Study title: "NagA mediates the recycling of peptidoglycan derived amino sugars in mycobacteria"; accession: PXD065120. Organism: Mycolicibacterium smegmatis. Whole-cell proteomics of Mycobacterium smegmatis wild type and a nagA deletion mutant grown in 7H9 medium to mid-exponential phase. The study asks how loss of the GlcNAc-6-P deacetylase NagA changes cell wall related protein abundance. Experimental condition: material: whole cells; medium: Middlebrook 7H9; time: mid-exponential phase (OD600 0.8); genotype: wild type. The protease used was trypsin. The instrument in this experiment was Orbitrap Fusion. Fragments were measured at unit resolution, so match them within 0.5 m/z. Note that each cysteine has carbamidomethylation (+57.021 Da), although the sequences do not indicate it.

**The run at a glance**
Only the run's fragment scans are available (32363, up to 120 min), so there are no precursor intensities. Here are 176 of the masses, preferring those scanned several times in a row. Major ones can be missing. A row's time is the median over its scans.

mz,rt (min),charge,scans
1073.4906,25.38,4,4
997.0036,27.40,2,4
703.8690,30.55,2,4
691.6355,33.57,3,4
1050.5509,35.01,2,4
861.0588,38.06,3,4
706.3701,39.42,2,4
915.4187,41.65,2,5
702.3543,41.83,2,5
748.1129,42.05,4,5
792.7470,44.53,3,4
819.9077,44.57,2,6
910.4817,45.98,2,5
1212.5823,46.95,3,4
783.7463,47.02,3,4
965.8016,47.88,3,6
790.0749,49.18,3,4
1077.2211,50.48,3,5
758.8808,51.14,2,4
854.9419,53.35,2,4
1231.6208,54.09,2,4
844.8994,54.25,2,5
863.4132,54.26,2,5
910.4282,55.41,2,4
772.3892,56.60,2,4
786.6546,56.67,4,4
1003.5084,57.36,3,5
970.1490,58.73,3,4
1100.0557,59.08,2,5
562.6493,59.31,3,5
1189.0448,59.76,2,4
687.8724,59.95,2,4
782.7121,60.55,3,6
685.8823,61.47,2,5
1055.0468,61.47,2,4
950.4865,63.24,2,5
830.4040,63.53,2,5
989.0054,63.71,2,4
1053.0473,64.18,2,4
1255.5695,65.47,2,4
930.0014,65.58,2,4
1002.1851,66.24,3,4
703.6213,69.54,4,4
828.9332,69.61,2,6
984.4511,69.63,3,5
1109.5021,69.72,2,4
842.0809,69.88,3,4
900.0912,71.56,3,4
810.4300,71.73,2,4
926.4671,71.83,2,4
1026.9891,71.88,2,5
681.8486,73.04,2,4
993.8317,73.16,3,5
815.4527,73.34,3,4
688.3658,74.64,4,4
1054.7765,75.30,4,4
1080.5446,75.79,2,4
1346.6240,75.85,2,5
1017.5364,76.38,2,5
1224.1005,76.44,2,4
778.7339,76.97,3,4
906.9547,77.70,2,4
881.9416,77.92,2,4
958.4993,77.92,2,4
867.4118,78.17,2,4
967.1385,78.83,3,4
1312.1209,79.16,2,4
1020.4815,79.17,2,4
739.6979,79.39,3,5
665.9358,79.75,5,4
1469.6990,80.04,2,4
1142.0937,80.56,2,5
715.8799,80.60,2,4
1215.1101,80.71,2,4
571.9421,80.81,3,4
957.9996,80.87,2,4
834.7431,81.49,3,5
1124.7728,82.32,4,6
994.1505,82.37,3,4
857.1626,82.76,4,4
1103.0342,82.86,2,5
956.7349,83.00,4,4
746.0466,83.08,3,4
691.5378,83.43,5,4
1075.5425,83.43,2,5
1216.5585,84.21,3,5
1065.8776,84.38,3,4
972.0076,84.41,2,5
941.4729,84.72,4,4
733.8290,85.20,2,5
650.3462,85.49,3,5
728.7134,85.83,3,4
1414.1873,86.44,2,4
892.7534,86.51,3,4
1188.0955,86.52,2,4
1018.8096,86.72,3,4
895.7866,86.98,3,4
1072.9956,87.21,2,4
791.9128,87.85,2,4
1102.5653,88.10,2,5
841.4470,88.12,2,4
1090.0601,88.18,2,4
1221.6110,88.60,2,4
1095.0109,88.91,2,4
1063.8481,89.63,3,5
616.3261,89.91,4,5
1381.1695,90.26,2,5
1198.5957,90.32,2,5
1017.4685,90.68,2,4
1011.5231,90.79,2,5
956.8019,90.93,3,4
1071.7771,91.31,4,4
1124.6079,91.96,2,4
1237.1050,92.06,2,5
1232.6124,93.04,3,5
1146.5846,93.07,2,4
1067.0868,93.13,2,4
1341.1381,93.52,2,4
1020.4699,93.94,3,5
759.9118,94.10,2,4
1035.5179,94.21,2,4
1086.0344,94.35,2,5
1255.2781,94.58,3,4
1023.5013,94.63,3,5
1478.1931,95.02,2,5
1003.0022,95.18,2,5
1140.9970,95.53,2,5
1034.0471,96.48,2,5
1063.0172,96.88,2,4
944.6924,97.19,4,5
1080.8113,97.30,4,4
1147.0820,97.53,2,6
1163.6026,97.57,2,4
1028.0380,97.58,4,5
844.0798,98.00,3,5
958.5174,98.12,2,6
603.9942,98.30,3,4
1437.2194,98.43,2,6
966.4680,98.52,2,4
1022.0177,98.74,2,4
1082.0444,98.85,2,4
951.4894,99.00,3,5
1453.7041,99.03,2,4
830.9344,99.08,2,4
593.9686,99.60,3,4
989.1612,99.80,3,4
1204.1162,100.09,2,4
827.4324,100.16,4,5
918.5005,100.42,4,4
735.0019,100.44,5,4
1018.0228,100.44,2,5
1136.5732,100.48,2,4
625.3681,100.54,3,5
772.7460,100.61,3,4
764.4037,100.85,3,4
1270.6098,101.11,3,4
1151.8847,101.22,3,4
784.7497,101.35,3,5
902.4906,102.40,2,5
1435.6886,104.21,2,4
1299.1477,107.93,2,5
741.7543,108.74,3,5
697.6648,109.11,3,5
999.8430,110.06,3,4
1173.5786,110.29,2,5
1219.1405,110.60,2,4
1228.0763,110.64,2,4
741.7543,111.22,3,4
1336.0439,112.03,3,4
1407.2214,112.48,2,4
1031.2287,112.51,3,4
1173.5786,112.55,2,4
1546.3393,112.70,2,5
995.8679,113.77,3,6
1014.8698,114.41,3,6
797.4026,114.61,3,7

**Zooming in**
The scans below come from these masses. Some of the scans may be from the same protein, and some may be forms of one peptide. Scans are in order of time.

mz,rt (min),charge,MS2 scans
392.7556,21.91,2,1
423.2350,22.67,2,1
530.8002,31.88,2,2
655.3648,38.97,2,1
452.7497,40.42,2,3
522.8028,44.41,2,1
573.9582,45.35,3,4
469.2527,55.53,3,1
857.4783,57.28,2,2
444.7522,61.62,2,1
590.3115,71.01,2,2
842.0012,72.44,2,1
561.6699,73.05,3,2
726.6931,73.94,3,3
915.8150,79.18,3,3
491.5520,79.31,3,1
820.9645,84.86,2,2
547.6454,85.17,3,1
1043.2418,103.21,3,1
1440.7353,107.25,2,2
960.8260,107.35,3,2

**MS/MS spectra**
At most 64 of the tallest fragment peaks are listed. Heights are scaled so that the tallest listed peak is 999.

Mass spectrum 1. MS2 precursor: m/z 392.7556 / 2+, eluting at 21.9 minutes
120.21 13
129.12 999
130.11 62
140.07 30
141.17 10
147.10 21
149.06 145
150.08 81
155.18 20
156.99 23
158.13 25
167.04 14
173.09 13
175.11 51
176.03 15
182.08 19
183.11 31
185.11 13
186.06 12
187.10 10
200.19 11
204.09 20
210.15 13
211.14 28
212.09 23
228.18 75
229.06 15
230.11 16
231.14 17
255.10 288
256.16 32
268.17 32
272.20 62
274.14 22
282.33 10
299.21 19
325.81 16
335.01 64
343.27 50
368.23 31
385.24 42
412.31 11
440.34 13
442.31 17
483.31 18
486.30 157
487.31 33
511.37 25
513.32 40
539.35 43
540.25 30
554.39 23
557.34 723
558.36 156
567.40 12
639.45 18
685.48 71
Candidate peptides: {"VKATLPR": "99%"}
Source protein: Fumarate hydratase class II (fumC, A0R2U8)
Labelled peaks: y(1) +R 175.11 | y(2) +P 272.20 | y(3) +L 385.24 | y(4) +T 486.30 | y(5) +A 557.34 | y(6) +K 685.48 | y(6)++ 343.27 | b(2) +VK 228.18 | b(5) +ATL 513.32 | y(1)-NH3 158.13 | y(2)-NH3 255.10 | y(3)-NH3 368.23 | y(5)-H2O 539.35 | b(2)-NH3 211.14 | y(4) M+1 487.31 | y(5) M+1 558.36

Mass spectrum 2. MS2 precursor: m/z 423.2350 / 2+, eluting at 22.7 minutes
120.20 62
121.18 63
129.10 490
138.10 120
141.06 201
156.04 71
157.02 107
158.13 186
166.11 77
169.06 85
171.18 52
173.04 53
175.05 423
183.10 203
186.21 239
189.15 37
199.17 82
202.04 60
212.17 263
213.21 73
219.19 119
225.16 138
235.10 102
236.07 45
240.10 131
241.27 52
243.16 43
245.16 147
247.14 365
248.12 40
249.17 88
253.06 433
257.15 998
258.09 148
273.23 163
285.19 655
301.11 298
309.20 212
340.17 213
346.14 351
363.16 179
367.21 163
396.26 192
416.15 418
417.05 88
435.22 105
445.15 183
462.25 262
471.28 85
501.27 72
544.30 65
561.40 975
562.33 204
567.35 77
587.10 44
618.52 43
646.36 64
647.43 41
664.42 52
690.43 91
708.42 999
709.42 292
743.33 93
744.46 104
Candidate peptides: {"HFVVTSR": "99%"}
Source protein: Aminopyrimidine aminohydrolase (MSMEG_3478, A0QXZ4)
Labelled peaks: y(1) +R 175.05 | y(3) +TS 363.16 | y(4) +V 462.25 | y(5) +V 561.40 | y(6) +F 708.42 | b(2) +HF 285.19 | y(1)-H2O 157.02 | y(1)-NH3 158.13 | y(2)-NH3 245.16 | y(5)-NH3 544.30 | y(6)-H2O 690.43 | a(2) 257.15 | F immonium 120.20 | y(5) M+1 562.33 | y(6) M+1 709.42

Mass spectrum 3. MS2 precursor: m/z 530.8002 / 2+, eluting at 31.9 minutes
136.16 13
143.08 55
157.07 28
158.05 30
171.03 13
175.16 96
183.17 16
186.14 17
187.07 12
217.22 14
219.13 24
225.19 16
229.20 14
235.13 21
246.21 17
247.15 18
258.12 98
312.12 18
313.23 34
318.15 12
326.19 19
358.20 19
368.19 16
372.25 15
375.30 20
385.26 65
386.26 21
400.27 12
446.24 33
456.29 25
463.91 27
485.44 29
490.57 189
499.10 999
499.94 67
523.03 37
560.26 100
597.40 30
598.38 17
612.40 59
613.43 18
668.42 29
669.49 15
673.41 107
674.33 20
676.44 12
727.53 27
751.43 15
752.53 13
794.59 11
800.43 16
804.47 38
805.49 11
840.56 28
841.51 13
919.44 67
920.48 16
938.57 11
Candidate peptides: {"RLDVLAM(ox)AR": "90%"}
Source protein: Fumarate hydratase class II (fumC, A0R2U8)
Labelled peaks: y(1) +R 175.16 | b(3) +RLD 385.26 | b(5) +VL 597.40 | b(6) +A 668.42 | y(1)-H2O 157.07 | y(1)-NH3 158.05 | y(3)-H2O 375.30 | y(4)-H2O 446.24 | y(5)-NH3 560.26 | a(4) 456.29 | b(3) M+1 386.26 | b(6) M+1 669.49

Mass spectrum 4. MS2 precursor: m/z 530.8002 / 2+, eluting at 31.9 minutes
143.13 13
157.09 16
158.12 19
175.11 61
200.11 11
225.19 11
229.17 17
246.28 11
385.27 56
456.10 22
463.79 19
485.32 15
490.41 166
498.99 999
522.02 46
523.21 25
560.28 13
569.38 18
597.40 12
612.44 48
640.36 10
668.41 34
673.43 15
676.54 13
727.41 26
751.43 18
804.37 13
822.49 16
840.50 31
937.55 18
Same precursor as scan 3 and at about the same time. Shared peaks include that scan's b(3), b(5), b(6) and y(1).
Candidate peptides: {"RLDVLAM(ox)AR": "90%"}
Source protein: Fumarate hydratase class II (fumC, A0R2U8)
Labelled peaks: y(1) +R 175.11 | b(3) +RLD 385.27 | b(5) +VL 597.40 | b(6) +A 668.41 | precursor-H2O++ 522.02

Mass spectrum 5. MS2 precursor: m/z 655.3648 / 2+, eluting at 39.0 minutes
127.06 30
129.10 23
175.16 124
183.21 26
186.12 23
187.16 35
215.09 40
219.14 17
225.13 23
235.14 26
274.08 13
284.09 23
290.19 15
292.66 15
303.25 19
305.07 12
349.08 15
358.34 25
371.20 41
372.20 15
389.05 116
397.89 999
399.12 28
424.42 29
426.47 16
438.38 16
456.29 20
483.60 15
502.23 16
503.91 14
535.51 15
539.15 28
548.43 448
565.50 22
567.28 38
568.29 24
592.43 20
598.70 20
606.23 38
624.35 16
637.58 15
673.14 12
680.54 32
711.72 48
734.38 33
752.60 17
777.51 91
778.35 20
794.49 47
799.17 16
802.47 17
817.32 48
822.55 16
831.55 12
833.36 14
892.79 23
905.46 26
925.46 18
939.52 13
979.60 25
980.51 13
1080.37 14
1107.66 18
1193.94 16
Candidate peptides: {"VDVSDPLGRPVR": "90%"}
Source protein: Glycerate kinase (MSMEG_2528, A0QVC7)
Labelled peaks: y(1) +R 175.16 | y(3) +PV 371.20 | y(7) 794.49 | y(7)++ 397.89 | y(10)++ +VSD 548.43 | b(2) +VD 215.09 | y(5)-NH3 567.28 | y(6)-NH3 680.54 | y(7)-NH3 777.51 | y(9)-NH3 979.60 | a(2) 187.16 | y(7)-H2O++ or y(7)-NH3++ 389.05 | y(3) M+1 372.20 | y(7)-NH3 M+1 778.35 | y(9)-NH3 M+1 980.51

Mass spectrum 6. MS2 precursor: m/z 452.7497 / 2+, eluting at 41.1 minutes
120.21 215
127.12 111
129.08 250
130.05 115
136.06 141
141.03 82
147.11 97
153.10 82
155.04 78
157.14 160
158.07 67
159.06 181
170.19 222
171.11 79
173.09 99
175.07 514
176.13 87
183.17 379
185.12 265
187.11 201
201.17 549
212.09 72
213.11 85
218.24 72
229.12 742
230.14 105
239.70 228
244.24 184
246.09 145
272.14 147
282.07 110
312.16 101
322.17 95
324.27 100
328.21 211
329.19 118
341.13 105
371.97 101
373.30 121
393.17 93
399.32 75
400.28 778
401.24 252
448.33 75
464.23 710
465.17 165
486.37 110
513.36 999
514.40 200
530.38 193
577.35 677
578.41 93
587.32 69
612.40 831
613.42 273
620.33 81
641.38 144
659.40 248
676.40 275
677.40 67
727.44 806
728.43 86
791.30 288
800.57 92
Candidate peptides: {"LDVLAM(ox)AR": "99%"}
Source protein: Fumarate hydratase class II (fumC, A0R2U8)
Labelled peaks: y(1) +R 175.07 | y(2) +A 246.09 | y(3) +M(ox) 393.17 | y(4) +A 464.23 | y(5) +L 577.35 | y(6) +V 676.40 | y(7) +D 791.30 | b(2) +LD 229.12 | b(3) +V 328.21 | b(6) +LAM(ox) 659.40 | y(1)-H2O 157.14 | b(2)-NH3 212.09 | b(6)-H2O 641.38 | a(2) 201.17 | y(4) M+1 465.17 | y(5) M+1 578.41 | y(6) M+1 677.40

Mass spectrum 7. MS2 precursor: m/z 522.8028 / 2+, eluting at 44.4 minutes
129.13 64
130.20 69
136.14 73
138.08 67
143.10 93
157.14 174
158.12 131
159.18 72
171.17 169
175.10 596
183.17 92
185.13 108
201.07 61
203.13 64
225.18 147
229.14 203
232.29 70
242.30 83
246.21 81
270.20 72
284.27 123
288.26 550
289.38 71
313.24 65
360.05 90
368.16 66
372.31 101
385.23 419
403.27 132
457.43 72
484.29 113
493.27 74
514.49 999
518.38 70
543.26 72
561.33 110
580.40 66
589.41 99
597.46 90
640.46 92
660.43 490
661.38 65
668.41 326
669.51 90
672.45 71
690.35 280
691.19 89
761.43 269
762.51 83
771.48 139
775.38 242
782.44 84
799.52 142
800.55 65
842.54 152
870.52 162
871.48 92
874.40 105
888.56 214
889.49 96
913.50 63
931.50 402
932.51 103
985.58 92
Against scan 3, this peptide measures about 15.99 Da lighter. Recurring here: that scan's b(3), b(5), b(6) and y(1).
Candidate peptides: {"RLDVLAMAR": "99%"}
Source protein: Fumarate hydratase class II (fumC, A0R2U8)
Labelled peaks: y(1) +R 175.10 | y(2) +A 246.21 | y(5) +LAM 561.33 | y(6) +V 660.43 | y(7) +D 775.38 | y(8) +L 888.56 | b(2) +RL 270.20 | b(3) +D 385.23 | b(4) +V 484.29 | b(5) +L 597.46 | b(6) +A 668.41 | b(7) +M 799.52 | b(8) +A 870.52 | y(1)-H2O 157.14 | y(2)-NH3 229.14 | y(5)-H2O 543.26 | b(3)-NH3 368.16 | b(5)-NH3 580.40 | b(7)-NH3 782.44 | a(1) 129.13 | a(2) 242.30 | a(6) 640.46 | a(7) 771.48 | a(8) 842.54 | y(6) M+1 661.38 | b(6) M+1 669.51 | b(7) M+1 800.55 | y(8) M+1 889.49

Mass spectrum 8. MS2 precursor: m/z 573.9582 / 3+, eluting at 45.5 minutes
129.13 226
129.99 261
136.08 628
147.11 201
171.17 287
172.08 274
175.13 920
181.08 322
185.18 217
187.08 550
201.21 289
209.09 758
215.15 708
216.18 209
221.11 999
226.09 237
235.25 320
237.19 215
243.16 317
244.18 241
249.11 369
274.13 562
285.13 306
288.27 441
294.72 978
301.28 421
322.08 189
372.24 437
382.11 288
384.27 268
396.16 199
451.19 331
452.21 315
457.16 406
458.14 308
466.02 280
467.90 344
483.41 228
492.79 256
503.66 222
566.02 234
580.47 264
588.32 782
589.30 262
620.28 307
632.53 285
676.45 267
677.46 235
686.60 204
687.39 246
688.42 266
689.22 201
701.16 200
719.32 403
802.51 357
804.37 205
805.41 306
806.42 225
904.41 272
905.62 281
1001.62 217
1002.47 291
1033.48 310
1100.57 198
Candidate peptides: {"TFAHYVAQDVHYLR": "99%"}
Source protein: Aminopyrimidine aminohydrolase (MSMEG_3478, A0QXZ4)
Labelled peaks: y(1) +R 175.13 | y(2) +L 288.27 | y(3) +Y 451.19 | y(3)++ 226.09 | y(4) +H 588.32 | y(4)++ 294.72 | y(5) +V 687.39 | y(6) +D 802.51 | y(7)++ +Q 466.02 | y(8) +A 1001.62 | y(9) +V 1100.57 | y(10)++ +Y 632.53 | y(11)++ +H 701.16 | y(11)+++ 467.90 | b(2) +TF 249.11 | b(4) +AH 457.16 | b(5) +Y 620.28 | b(6) +V 719.32 | b(7)++ +A 396.16 | b(9) +QD 1033.48 | a(2) 221.11 | Y immonium 136.08 | y(4) M+1 589.30

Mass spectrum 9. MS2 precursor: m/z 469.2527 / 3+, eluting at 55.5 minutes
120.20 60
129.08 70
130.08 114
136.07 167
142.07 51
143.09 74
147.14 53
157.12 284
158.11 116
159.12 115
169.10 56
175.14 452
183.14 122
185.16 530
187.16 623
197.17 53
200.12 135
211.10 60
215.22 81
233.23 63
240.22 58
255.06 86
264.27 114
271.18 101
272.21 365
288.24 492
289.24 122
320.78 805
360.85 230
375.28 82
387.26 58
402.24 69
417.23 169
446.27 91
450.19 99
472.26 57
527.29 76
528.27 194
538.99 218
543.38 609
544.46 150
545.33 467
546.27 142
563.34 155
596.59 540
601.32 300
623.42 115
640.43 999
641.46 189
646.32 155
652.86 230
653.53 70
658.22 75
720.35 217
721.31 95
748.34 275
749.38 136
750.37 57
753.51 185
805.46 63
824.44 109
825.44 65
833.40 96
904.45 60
Candidate peptides: no confident match

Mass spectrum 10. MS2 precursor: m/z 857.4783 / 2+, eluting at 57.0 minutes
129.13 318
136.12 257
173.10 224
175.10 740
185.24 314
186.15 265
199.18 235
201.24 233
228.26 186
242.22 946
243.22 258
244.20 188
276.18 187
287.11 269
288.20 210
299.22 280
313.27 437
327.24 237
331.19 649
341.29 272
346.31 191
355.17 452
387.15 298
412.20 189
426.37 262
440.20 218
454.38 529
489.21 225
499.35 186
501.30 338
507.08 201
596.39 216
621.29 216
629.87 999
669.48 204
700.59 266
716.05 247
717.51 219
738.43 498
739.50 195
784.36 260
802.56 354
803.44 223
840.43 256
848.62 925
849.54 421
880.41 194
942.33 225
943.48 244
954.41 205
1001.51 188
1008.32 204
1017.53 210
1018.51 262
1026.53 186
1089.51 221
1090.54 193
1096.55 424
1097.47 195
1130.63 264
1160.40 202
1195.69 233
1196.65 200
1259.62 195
Candidate peptides: {"GLIGDKLSLEELDRR": "99%"}
Source protein: Fumarate hydratase class II (fumC, A0R2U8)
Labelled peaks: y(1) +R 175.10 | y(2) +R 331.19 | y(8) 1017.53 | y(9) +L 1130.63 | y(10)++ +K 629.87 | y(12)++ +GD 716.05 | b(4) 341.29 | b(8) 784.36 | b(10) +LE 1026.53 | b(9)-NH3 880.41 | y(2)-H2O or a(4) 313.27 | precursor-H2O++ 848.62

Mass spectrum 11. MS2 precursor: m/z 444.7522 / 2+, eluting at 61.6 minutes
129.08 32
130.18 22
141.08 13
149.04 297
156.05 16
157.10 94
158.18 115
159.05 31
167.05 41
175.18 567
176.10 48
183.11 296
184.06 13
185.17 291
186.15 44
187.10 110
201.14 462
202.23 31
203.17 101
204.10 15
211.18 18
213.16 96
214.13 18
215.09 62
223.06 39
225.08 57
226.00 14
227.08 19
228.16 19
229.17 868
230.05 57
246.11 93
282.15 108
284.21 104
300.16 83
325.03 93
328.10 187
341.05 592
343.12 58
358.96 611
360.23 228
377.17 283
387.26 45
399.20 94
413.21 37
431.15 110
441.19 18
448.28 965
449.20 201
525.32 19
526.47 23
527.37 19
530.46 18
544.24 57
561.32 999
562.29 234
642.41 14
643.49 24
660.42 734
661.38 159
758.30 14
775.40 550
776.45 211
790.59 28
Against scan 6, this peptide measures about 16.00 Da lighter. Shared peaks include that scan's b(2), b(3), y(1) and y(2). Shifted by that mass: that scan's y(3) to 377.17, y(4) to 448.28, y(5) to 561.32, y(6) to 660.42, y(7) to 775.40.
Candidate peptides: {"LDVLAMAR": "99%"}
Source protein: Fumarate hydratase class II (fumC, A0R2U8)
Labelled peaks: y(1) +R 175.18 | y(2) +A 246.11 | y(3) +M 377.17 | y(4) +A 448.28 | y(5) +L 561.32 | y(6) +V 660.42 | y(7) +D 775.40 | b(2) +LD 229.17 | b(3) +V 328.10 | y(1)-H2O 157.10 | y(1)-NH3 158.18 | y(3)-NH3 360.23 | y(5)-NH3 544.24 | a(2) 201.14 | a(3) 300.16 | a(4) 413.21 | y(4) M+1 449.20 | y(5) M+1 562.29 | y(6) M+1 661.38 | y(7) M+1 776.45

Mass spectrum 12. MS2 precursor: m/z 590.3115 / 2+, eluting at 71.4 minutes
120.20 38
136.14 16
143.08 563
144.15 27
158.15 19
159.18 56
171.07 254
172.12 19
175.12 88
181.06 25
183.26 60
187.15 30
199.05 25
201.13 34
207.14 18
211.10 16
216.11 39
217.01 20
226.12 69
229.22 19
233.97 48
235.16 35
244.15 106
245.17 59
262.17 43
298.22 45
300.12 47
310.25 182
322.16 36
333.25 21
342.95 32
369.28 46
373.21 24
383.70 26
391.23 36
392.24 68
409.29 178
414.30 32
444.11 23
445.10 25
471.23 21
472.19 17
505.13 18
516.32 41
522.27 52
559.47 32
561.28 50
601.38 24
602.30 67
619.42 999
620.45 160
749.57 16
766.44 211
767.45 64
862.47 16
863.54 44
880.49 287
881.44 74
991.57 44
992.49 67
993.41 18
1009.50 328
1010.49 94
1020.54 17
Candidate peptides: {"AVENFPISFR": "99%"}
Source protein: Fumarate hydratase class II (fumC, A0R2U8)
Labelled peaks: y(1) +R 175.12 | y(2) +F 322.16 | y(3) +S 409.29 | y(4) +I 522.27 | y(5) +P 619.42 | y(5)++ 310.25 | y(6) +F 766.44 | y(6)++ 383.70 | y(7) +N 880.49 | y(8) +E 1009.50 | b(2) +AV 171.07 | b(3) +E 300.12 | b(4) +N 414.30 | b(5) +F 561.28 | y(1)-NH3 158.15 | y(3)-H2O 391.23 | y(3)-NH3 392.24 | y(5)-H2O 601.38 | y(5)-NH3 602.30 | y(7)-H2O 862.47 | y(7)-NH3 863.54 | y(8)-H2O 991.57 | y(8)-NH3 992.49 | a(2) 143.08 | F immonium 120.20 | y(5) M+1 620.45 | y(6) M+1 767.45 | y(7) M+1 881.44 | y(8)-NH3 M+1 993.41 | y(8) M+1 1010.49

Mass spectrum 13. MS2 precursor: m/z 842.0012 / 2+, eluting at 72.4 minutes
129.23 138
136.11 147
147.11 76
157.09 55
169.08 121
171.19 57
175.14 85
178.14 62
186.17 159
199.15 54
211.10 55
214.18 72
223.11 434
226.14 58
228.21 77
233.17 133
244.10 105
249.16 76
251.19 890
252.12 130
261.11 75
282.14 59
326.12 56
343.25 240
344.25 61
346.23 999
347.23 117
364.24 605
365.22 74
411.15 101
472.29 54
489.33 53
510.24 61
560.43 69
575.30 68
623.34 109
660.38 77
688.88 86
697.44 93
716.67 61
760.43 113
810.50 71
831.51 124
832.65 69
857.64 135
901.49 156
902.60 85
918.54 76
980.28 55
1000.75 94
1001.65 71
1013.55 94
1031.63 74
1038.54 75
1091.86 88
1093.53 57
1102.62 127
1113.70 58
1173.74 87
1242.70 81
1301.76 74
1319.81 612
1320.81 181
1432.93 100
Candidate peptides: {"HLIPALEVLHASLAAK": "99%"}
Source protein: Fumarate hydratase class II (fumC, A0R2U8)
Labelled peaks: y(1) +K 147.11 | y(5) 489.33 | y(6) +A 560.43 | y(7) +H 697.44 | y(8) +L 810.50 | y(10) +EV 1038.54 | y(13) +PAL 1319.81 | y(13)++ 660.38 | y(14) +I 1432.93 | b(2) +HL 251.19 | b(3) +I 364.24 | y(1)-H2O 129.23 | y(5)-NH3 472.29 | y(13)-H2O 1301.76 | b(2)-H2O 233.17 | b(3)-H2O 346.23 | a(2) 223.11 | b(3) M+1 365.22 | y(13) M+1 1320.81

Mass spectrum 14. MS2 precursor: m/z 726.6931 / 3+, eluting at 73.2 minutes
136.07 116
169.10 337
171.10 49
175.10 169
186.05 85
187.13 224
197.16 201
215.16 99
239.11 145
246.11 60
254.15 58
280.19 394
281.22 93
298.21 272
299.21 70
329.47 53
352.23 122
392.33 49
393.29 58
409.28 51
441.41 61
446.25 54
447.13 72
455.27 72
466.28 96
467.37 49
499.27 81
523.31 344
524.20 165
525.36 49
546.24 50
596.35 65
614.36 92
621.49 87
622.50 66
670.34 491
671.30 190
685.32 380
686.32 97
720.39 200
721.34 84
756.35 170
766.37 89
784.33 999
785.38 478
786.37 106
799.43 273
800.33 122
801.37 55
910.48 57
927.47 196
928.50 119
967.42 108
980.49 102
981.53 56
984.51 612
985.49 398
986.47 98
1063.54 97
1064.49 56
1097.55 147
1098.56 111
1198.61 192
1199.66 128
Candidate peptides: {"THLM(ox)DAVPVTLGQEFGGYAR": "99%"}
Source protein: Fumarate hydratase class II (fumC, A0R2U8)
Labelled peaks: y(1) +R 175.10 | y(2) +A 246.11 | y(3) +Y 409.28 | y(4) +G 466.28 | y(5) +G 523.31 | y(6) +F 670.34 | y(7) +E 799.43 | y(8) +Q 927.47 | y(9) +G 984.51 | y(10) +L 1097.55 | y(11) +T 1198.61 | b(2) +TH 239.11 | b(3) +L 352.23 | b(4) +M(ox) 499.27 | b(5) +D 614.36 | b(6) +A 685.32 | b(7) +V 784.33 | b(8)++ +P 441.41 | b(9) +V 980.49 | y(8)-NH3 910.48 | b(5)-H2O 596.35 | b(7)-H2O 766.37 | b(10)-H2O 1063.54 | a(7) 756.35 | y(9)-NH3 or b(18)++ 967.42 | Y immonium 136.07 | y(6) M+1 671.30 | b(6) M+1 686.32 | b(7) M+1 785.38 | y(7) M+1 800.33 | y(8) M+1 928.50 | b(9) M+1 981.53 | y(9) M+1 985.49 | b(10)-H2O M+1 1064.49 | y(10) M+1 1098.56 | y(11) M+1 1199.66

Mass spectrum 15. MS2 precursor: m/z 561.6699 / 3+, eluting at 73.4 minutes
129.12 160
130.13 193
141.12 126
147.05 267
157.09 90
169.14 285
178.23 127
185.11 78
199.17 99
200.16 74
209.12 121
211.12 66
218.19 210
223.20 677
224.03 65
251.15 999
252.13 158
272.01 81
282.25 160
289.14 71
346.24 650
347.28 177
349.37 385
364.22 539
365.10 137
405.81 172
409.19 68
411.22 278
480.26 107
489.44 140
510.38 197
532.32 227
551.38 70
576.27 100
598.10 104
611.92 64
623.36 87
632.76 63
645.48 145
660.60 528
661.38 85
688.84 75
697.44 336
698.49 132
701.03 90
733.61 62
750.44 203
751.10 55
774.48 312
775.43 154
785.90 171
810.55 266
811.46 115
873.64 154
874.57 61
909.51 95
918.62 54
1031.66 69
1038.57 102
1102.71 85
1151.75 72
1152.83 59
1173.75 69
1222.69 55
The same neutral mass as scan 13, at another charge. The peaks in common include scan 13's b(2), b(3), y(1), y(7), y(8), y(10) and y(13)++.
Candidate peptides: {"HLIPALEVLHASLAAK": "99%"}
Source protein: Fumarate hydratase class II (fumC, A0R2U8)
Labelled peaks: y(1) +K 147.05 | y(2) +A 218.19 | y(3) +A 289.14 | y(7) 697.44 | y(7)++ 349.37 | y(8) +L 810.55 | y(8)++ 405.81 | y(9) +V 909.51 | y(10) +E 1038.57 | y(11) +L 1151.75 | y(11)++ 576.27 | y(12) +A 1222.69 | y(12)++ 611.92 | y(13)++ +P 660.60 | b(2) +HL 251.15 | b(3) +I 364.22 | b(5) +PA 532.32 | b(6) +L 645.48 | b(7) +E 774.48 | b(8) +V 873.64 | b(11)++ +LHA 598.10 | b(14)++ +SLA 733.61 | y(1)-H2O 129.12 | y(1)-NH3 130.13 | b(3)-H2O 346.24 | b(13)-H2O++ 688.84 | a(2) 223.20 | y(5) or b(14)+++ 489.44 | b(3) M+1 365.10 | y(7) M+1 698.49 | b(7) M+1 775.43 | y(8) M+1 811.46 | b(8) M+1 874.57 | y(11) M+1 1152.83

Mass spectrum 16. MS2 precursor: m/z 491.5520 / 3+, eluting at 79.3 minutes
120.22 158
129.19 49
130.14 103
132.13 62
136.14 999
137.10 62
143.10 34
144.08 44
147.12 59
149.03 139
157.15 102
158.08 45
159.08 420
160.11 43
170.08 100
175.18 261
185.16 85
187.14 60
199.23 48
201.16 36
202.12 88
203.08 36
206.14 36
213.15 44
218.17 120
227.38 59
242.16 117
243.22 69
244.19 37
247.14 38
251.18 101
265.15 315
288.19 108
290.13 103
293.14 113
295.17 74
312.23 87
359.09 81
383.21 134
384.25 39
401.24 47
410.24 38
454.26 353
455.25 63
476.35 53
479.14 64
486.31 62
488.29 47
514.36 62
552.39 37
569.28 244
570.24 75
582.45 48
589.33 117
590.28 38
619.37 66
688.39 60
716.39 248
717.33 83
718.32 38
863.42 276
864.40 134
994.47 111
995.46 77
Candidate peptides: {"YEWMFFDAAHR": "99%"}
Source protein: Aminopyrimidine aminohydrolase (MSMEG_3478, A0QXZ4)
Labelled peaks: y(1) +R 175.18 | y(2) +H 312.23 | y(3) +A 383.21 | y(4) +A 454.26 | y(5) +D 569.28 | y(6) +F 716.39 | y(6)++ 359.09 | y(7) +F 863.42 | y(8) +M 994.47 | b(2) +YE 293.14 | b(3) +W 479.14 | y(1)-H2O 157.15 | y(2)-NH3 295.17 | a(2) 265.15 | F immonium 120.22 | Y immonium 136.14 | W immonium 159.08 | y(3) M+1 384.25 | y(4) M+1 455.25 | y(5) M+1 570.24 | y(6) M+1 717.33 | y(7) M+1 864.40 | y(8) M+1 995.46

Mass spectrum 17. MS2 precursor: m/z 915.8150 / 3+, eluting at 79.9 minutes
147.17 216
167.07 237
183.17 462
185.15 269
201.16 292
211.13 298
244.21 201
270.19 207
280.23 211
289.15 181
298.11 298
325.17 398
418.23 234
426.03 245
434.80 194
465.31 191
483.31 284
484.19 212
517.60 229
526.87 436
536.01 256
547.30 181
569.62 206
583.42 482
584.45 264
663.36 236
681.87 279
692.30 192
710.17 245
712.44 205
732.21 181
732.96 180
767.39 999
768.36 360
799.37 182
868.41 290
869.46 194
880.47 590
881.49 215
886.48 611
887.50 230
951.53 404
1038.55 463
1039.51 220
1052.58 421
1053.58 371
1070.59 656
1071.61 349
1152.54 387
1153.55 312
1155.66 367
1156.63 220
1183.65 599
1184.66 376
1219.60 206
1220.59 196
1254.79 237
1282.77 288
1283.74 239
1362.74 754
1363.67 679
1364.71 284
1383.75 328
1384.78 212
Candidate peptides: {"LRELAESSPSIVTPLNSAIGYEEAAK": "99%"}
Source protein: Fumarate hydratase class II (fumC, A0R2U8)
Labelled peaks: y(1) +K 147.17 | y(3) +AA 289.15 | y(4) +E 418.23 | y(5) +E 547.30 | y(7) +GY 767.39 | y(8) +I 880.47 | y(9) +A 951.53 | y(10) +S 1038.55 | y(11) +N 1152.54 | y(13) +PL 1362.74 | y(13)++ 681.87 | b(2) +LR 270.19 | b(5) +ELA 583.42 | b(6) +E 712.44 | b(7) +S 799.37 | b(8) +S 886.48 | b(10) +PS 1070.59 | b(10)++ 536.01 | b(11) +I 1183.65 | b(12) +V 1282.77 | b(13) +T 1383.75 | y(2)-NH3 201.16 | b(8)-H2O 868.41 | b(10)-H2O 1052.58 | a(12) 1254.79 | b(13)++ or y(6)-H2O 692.30 | b(14)-H2O++ or y(14)++ 732.21 | b(22)-H2O++ or a(11) 1155.66 | y(7) M+1 768.36 | y(8) M+1 881.49 | b(8) M+1 887.50 | y(10) M+1 1039.51 | b(10) M+1 1071.61 | y(11) M+1 1153.55 | b(11) M+1 1184.66 | b(12) M+1 1283.74 | y(13) M+1 1363.67 | b(13) M+1 1384.78

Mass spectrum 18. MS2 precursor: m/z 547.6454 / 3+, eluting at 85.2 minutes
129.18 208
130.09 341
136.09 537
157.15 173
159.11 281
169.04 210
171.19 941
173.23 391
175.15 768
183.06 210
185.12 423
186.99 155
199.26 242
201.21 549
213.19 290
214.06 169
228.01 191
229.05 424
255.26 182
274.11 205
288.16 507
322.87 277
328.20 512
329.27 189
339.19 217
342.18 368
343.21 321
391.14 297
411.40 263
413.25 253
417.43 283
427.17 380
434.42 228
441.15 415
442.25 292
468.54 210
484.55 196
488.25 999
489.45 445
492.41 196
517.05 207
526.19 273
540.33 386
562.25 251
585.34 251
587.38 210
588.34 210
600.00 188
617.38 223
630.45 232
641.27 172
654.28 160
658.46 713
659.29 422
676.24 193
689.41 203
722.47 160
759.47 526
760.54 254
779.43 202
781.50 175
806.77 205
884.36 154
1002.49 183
Candidate peptides: {"VVEVLVNETGLAELR": "99%"}
Source protein: Fumarate hydratase class II (fumC, A0R2U8)
Labelled peaks: y(1) +R 175.15 | y(2) +L 288.16 | y(4) +AE 488.25 | y(6) +GL 658.46 | y(7) +T 759.47 | y(9) +NE 1002.49 | b(2) +VV 199.26 | b(3) +E 328.20 | b(4) +V 427.17 | b(5) +L 540.33 | b(9)++ 492.41 | y(1)-H2O 157.15 | a(2) 171.19 | y(7) M+1 760.54

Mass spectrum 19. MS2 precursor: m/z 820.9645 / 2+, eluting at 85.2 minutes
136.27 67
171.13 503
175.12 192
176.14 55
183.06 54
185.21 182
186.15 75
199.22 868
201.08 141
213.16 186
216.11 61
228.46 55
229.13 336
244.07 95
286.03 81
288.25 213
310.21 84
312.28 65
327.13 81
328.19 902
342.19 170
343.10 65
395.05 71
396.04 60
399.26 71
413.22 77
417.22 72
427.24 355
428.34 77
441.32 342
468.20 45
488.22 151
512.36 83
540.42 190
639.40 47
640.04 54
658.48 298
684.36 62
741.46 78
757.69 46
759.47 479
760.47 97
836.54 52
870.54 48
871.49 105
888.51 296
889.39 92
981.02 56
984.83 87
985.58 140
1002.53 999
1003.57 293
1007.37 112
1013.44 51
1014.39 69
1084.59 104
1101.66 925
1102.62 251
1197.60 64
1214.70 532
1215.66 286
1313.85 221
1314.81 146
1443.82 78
Same neutral mass as scan 18, in a different charge state and at about the same time. Recurring here: scan 18's b(4), b(5), y(1), y(2), y(4), y(6), y(7) and y(9).
Candidate peptides: {"VVEVLVNETGLAELR": "99%"}
Source protein: Fumarate hydratase class II (fumC, A0R2U8)
Labelled peaks: y(1) +R 175.12 | y(2) +L 288.25 | y(3) +E 417.22 | y(4) +A 488.22 | y(6) +GL 658.48 | y(7) +T 759.47 | y(8) +E 888.51 | y(9) +N 1002.53 | y(10) +V 1101.66 | y(11) +L 1214.70 | y(12) +V 1313.85 | b(2) +VV 199.22 | b(3) +E 328.19 | b(4) +V 427.24 | b(5) +L 540.42 | b(6) +V 639.40 | y(7)-H2O 741.46 | y(8)-H2O 870.54 | y(8)-NH3 871.49 | y(9)-NH3 985.58 | y(10)-NH3 1084.59 | y(11)-NH3 1197.60 | b(3)-H2O 310.21 | a(2) 171.13 | a(5) 512.36 | b(4) M+1 428.34 | y(7) M+1 760.47 | y(8) M+1 889.39 | y(9) M+1 1003.57 | y(10) M+1 1102.62 | y(11) M+1 1215.66 | y(12) M+1 1314.81

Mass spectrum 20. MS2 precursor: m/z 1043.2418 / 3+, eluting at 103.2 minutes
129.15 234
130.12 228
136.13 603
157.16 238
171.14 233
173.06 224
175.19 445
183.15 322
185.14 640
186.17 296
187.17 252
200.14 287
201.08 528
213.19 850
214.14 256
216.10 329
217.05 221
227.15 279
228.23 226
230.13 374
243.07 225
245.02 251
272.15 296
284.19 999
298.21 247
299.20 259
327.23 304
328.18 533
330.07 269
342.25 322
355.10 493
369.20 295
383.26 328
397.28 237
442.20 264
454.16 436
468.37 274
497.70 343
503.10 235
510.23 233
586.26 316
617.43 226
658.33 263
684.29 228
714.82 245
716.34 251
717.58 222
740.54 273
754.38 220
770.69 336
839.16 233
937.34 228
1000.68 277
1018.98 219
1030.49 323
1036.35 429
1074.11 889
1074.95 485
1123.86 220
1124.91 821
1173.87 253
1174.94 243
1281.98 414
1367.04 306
Candidate peptides: {"IVAIGLSQVTPEQLAEAHQIAEIVTVQNR": "90%"}
Source protein: Aldo/keto reductase (MSMEI_6546, I7GBI2)
Labelled peaks: y(1) +R 175.19 | y(5) 617.43 | y(6) +V 716.34 | y(21)++ 1173.87 | b(2) +IV 213.19 | b(3) +A 284.19 | b(4) +I 397.28 | b(5) +G 454.16 | y(1)-H2O 157.16 | y(2)-NH3 272.15 | a(2) 185.14 | a(4) 369.20

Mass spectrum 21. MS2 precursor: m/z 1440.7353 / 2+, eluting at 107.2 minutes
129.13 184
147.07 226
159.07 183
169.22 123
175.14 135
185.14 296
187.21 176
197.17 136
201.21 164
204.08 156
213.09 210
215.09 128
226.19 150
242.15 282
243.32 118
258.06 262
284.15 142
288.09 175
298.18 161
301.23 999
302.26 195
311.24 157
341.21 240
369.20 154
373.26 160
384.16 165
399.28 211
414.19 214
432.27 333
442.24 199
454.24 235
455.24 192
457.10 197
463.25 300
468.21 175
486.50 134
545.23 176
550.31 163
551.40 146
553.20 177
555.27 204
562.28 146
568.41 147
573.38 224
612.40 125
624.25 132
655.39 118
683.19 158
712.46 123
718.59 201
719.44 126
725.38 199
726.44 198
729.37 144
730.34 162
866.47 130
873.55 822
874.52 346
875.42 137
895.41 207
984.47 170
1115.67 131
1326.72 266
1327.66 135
Candidate peptides: {"WMGSGPLTGLAEIQLPDLQPGSSIMPGK": "90%"}
Source protein: Fumarate hydratase class II (fumC, A0R2U8)
Labelled peaks: y(1) +K 147.07 | y(2) +G 204.08 | y(3) +P 301.23 | y(4) +M 432.27 | y(5) +I 545.23 | y(7) +SS 719.44 | y(9) +PG 873.55 | y(13) 1326.72 | b(7) 729.37 | y(1)-H2O 129.13 | y(4)-H2O 414.19 | y(10)-NH3 984.47 | y(9) M+1 874.52 | y(13) M+1 1327.66

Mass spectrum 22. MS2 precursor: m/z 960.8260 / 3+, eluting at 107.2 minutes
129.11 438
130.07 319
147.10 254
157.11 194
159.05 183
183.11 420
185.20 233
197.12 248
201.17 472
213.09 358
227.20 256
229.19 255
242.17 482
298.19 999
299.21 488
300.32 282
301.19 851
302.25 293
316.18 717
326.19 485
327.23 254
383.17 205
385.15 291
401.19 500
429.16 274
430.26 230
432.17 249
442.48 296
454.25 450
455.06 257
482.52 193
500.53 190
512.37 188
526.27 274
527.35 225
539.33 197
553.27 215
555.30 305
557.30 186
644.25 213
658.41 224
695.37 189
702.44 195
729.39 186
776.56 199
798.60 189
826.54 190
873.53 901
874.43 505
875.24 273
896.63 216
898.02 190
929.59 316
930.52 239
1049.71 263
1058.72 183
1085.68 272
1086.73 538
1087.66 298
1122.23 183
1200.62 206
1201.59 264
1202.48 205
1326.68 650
The same neutral mass as scan 21, at another charge and at about the same time. The peaks in common include scan 21's b(7), y(1), y(3), y(4), y(9) and y(13).
Candidate peptides: {"WMGSGPLTGLAEIQLPDLQPGSSIMPGK": "90%"}
Source protein: Fumarate hydratase class II (fumC, A0R2U8)
Labelled peaks: y(1) +K 147.10 | y(3) +PG 301.19 | y(4) +M 432.17 | y(8) 776.56 | y(9) +P 873.53 | y(13) 1326.68 | b(7) 729.39 | b(12) 1200.62 | b(16)++ 826.54 | y(1)-H2O 129.11 | y(7)-NH3 702.44 | y(17)-H2O++ 896.63 | W immonium 159.05 | y(9) M+1 874.43

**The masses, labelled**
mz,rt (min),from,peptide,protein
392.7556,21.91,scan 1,VKATLPR,fumC
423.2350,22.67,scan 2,HFVVTSR,Aminopyrimidine aminohydrolase (A0QXZ4)
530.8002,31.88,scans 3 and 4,RLDVLAM(ox)AR,fumC
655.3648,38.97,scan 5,VDVSDPLGRPVR,Glycerate kinase (A0QVC7)
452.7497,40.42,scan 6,LDVLAM(ox)AR,fumC
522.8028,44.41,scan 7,RLDVLAMAR,fumC
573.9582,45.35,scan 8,TFAHYVAQDVHYLR,Aminopyrimidine aminohydrolase (A0QXZ4)
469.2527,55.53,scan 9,unknown,-
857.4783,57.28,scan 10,GLIGDKLSLEELDRR,fumC
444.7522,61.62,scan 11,LDVLAMAR,fumC
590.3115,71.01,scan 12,AVENFPISFR,fumC
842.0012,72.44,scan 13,HLIPALEVLHASLAAK,fumC
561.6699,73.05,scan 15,HLIPALEVLHASLAAK,fumC
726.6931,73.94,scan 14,THLM(ox)DAVPVTLGQEFGGYAR,fumC
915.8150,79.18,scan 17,LRELAESSPSIVTPLNSAIGYEEAAK,fumC
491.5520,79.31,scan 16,YEWMFFDAAHR,Aminopyrimidine aminohydrolase (A0QXZ4)
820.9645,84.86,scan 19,VVEVLVNETGLAELR,fumC
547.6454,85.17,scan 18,VVEVLVNETGLAELR,fumC
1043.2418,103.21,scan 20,IVAIGLSQVTPEQLAEAHQIAEIVTVQNR,Aldo/keto reductase (I7GBI2)
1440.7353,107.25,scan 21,WMGSGPLTGLAEIQLPDLQPGSSIMPGK,fumC
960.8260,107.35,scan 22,WMGSGPLTGLAEIQLPDLQPGSSIMPGK,fumC

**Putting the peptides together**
- Scans 1, 3, 4, 6, 7, 10, 11, 12, 13, 14, 15, 17, 18, 19, 21 and 22: 10 peptides of Fumarate hydratase class II (fumC, A0R2U8). These scans cover residues 33-42, 156-171, 184-203, 212-218, 243-257, 295-322, 396-421 and 441-463 of its 468 residues.
- Scans 2, 8 and 16: 3 peptides of Aminopyrimidine aminohydrolase (MSMEG_3478, A0QXZ4). These scans cover residues 59-72 and 220-237 of its 243 residues.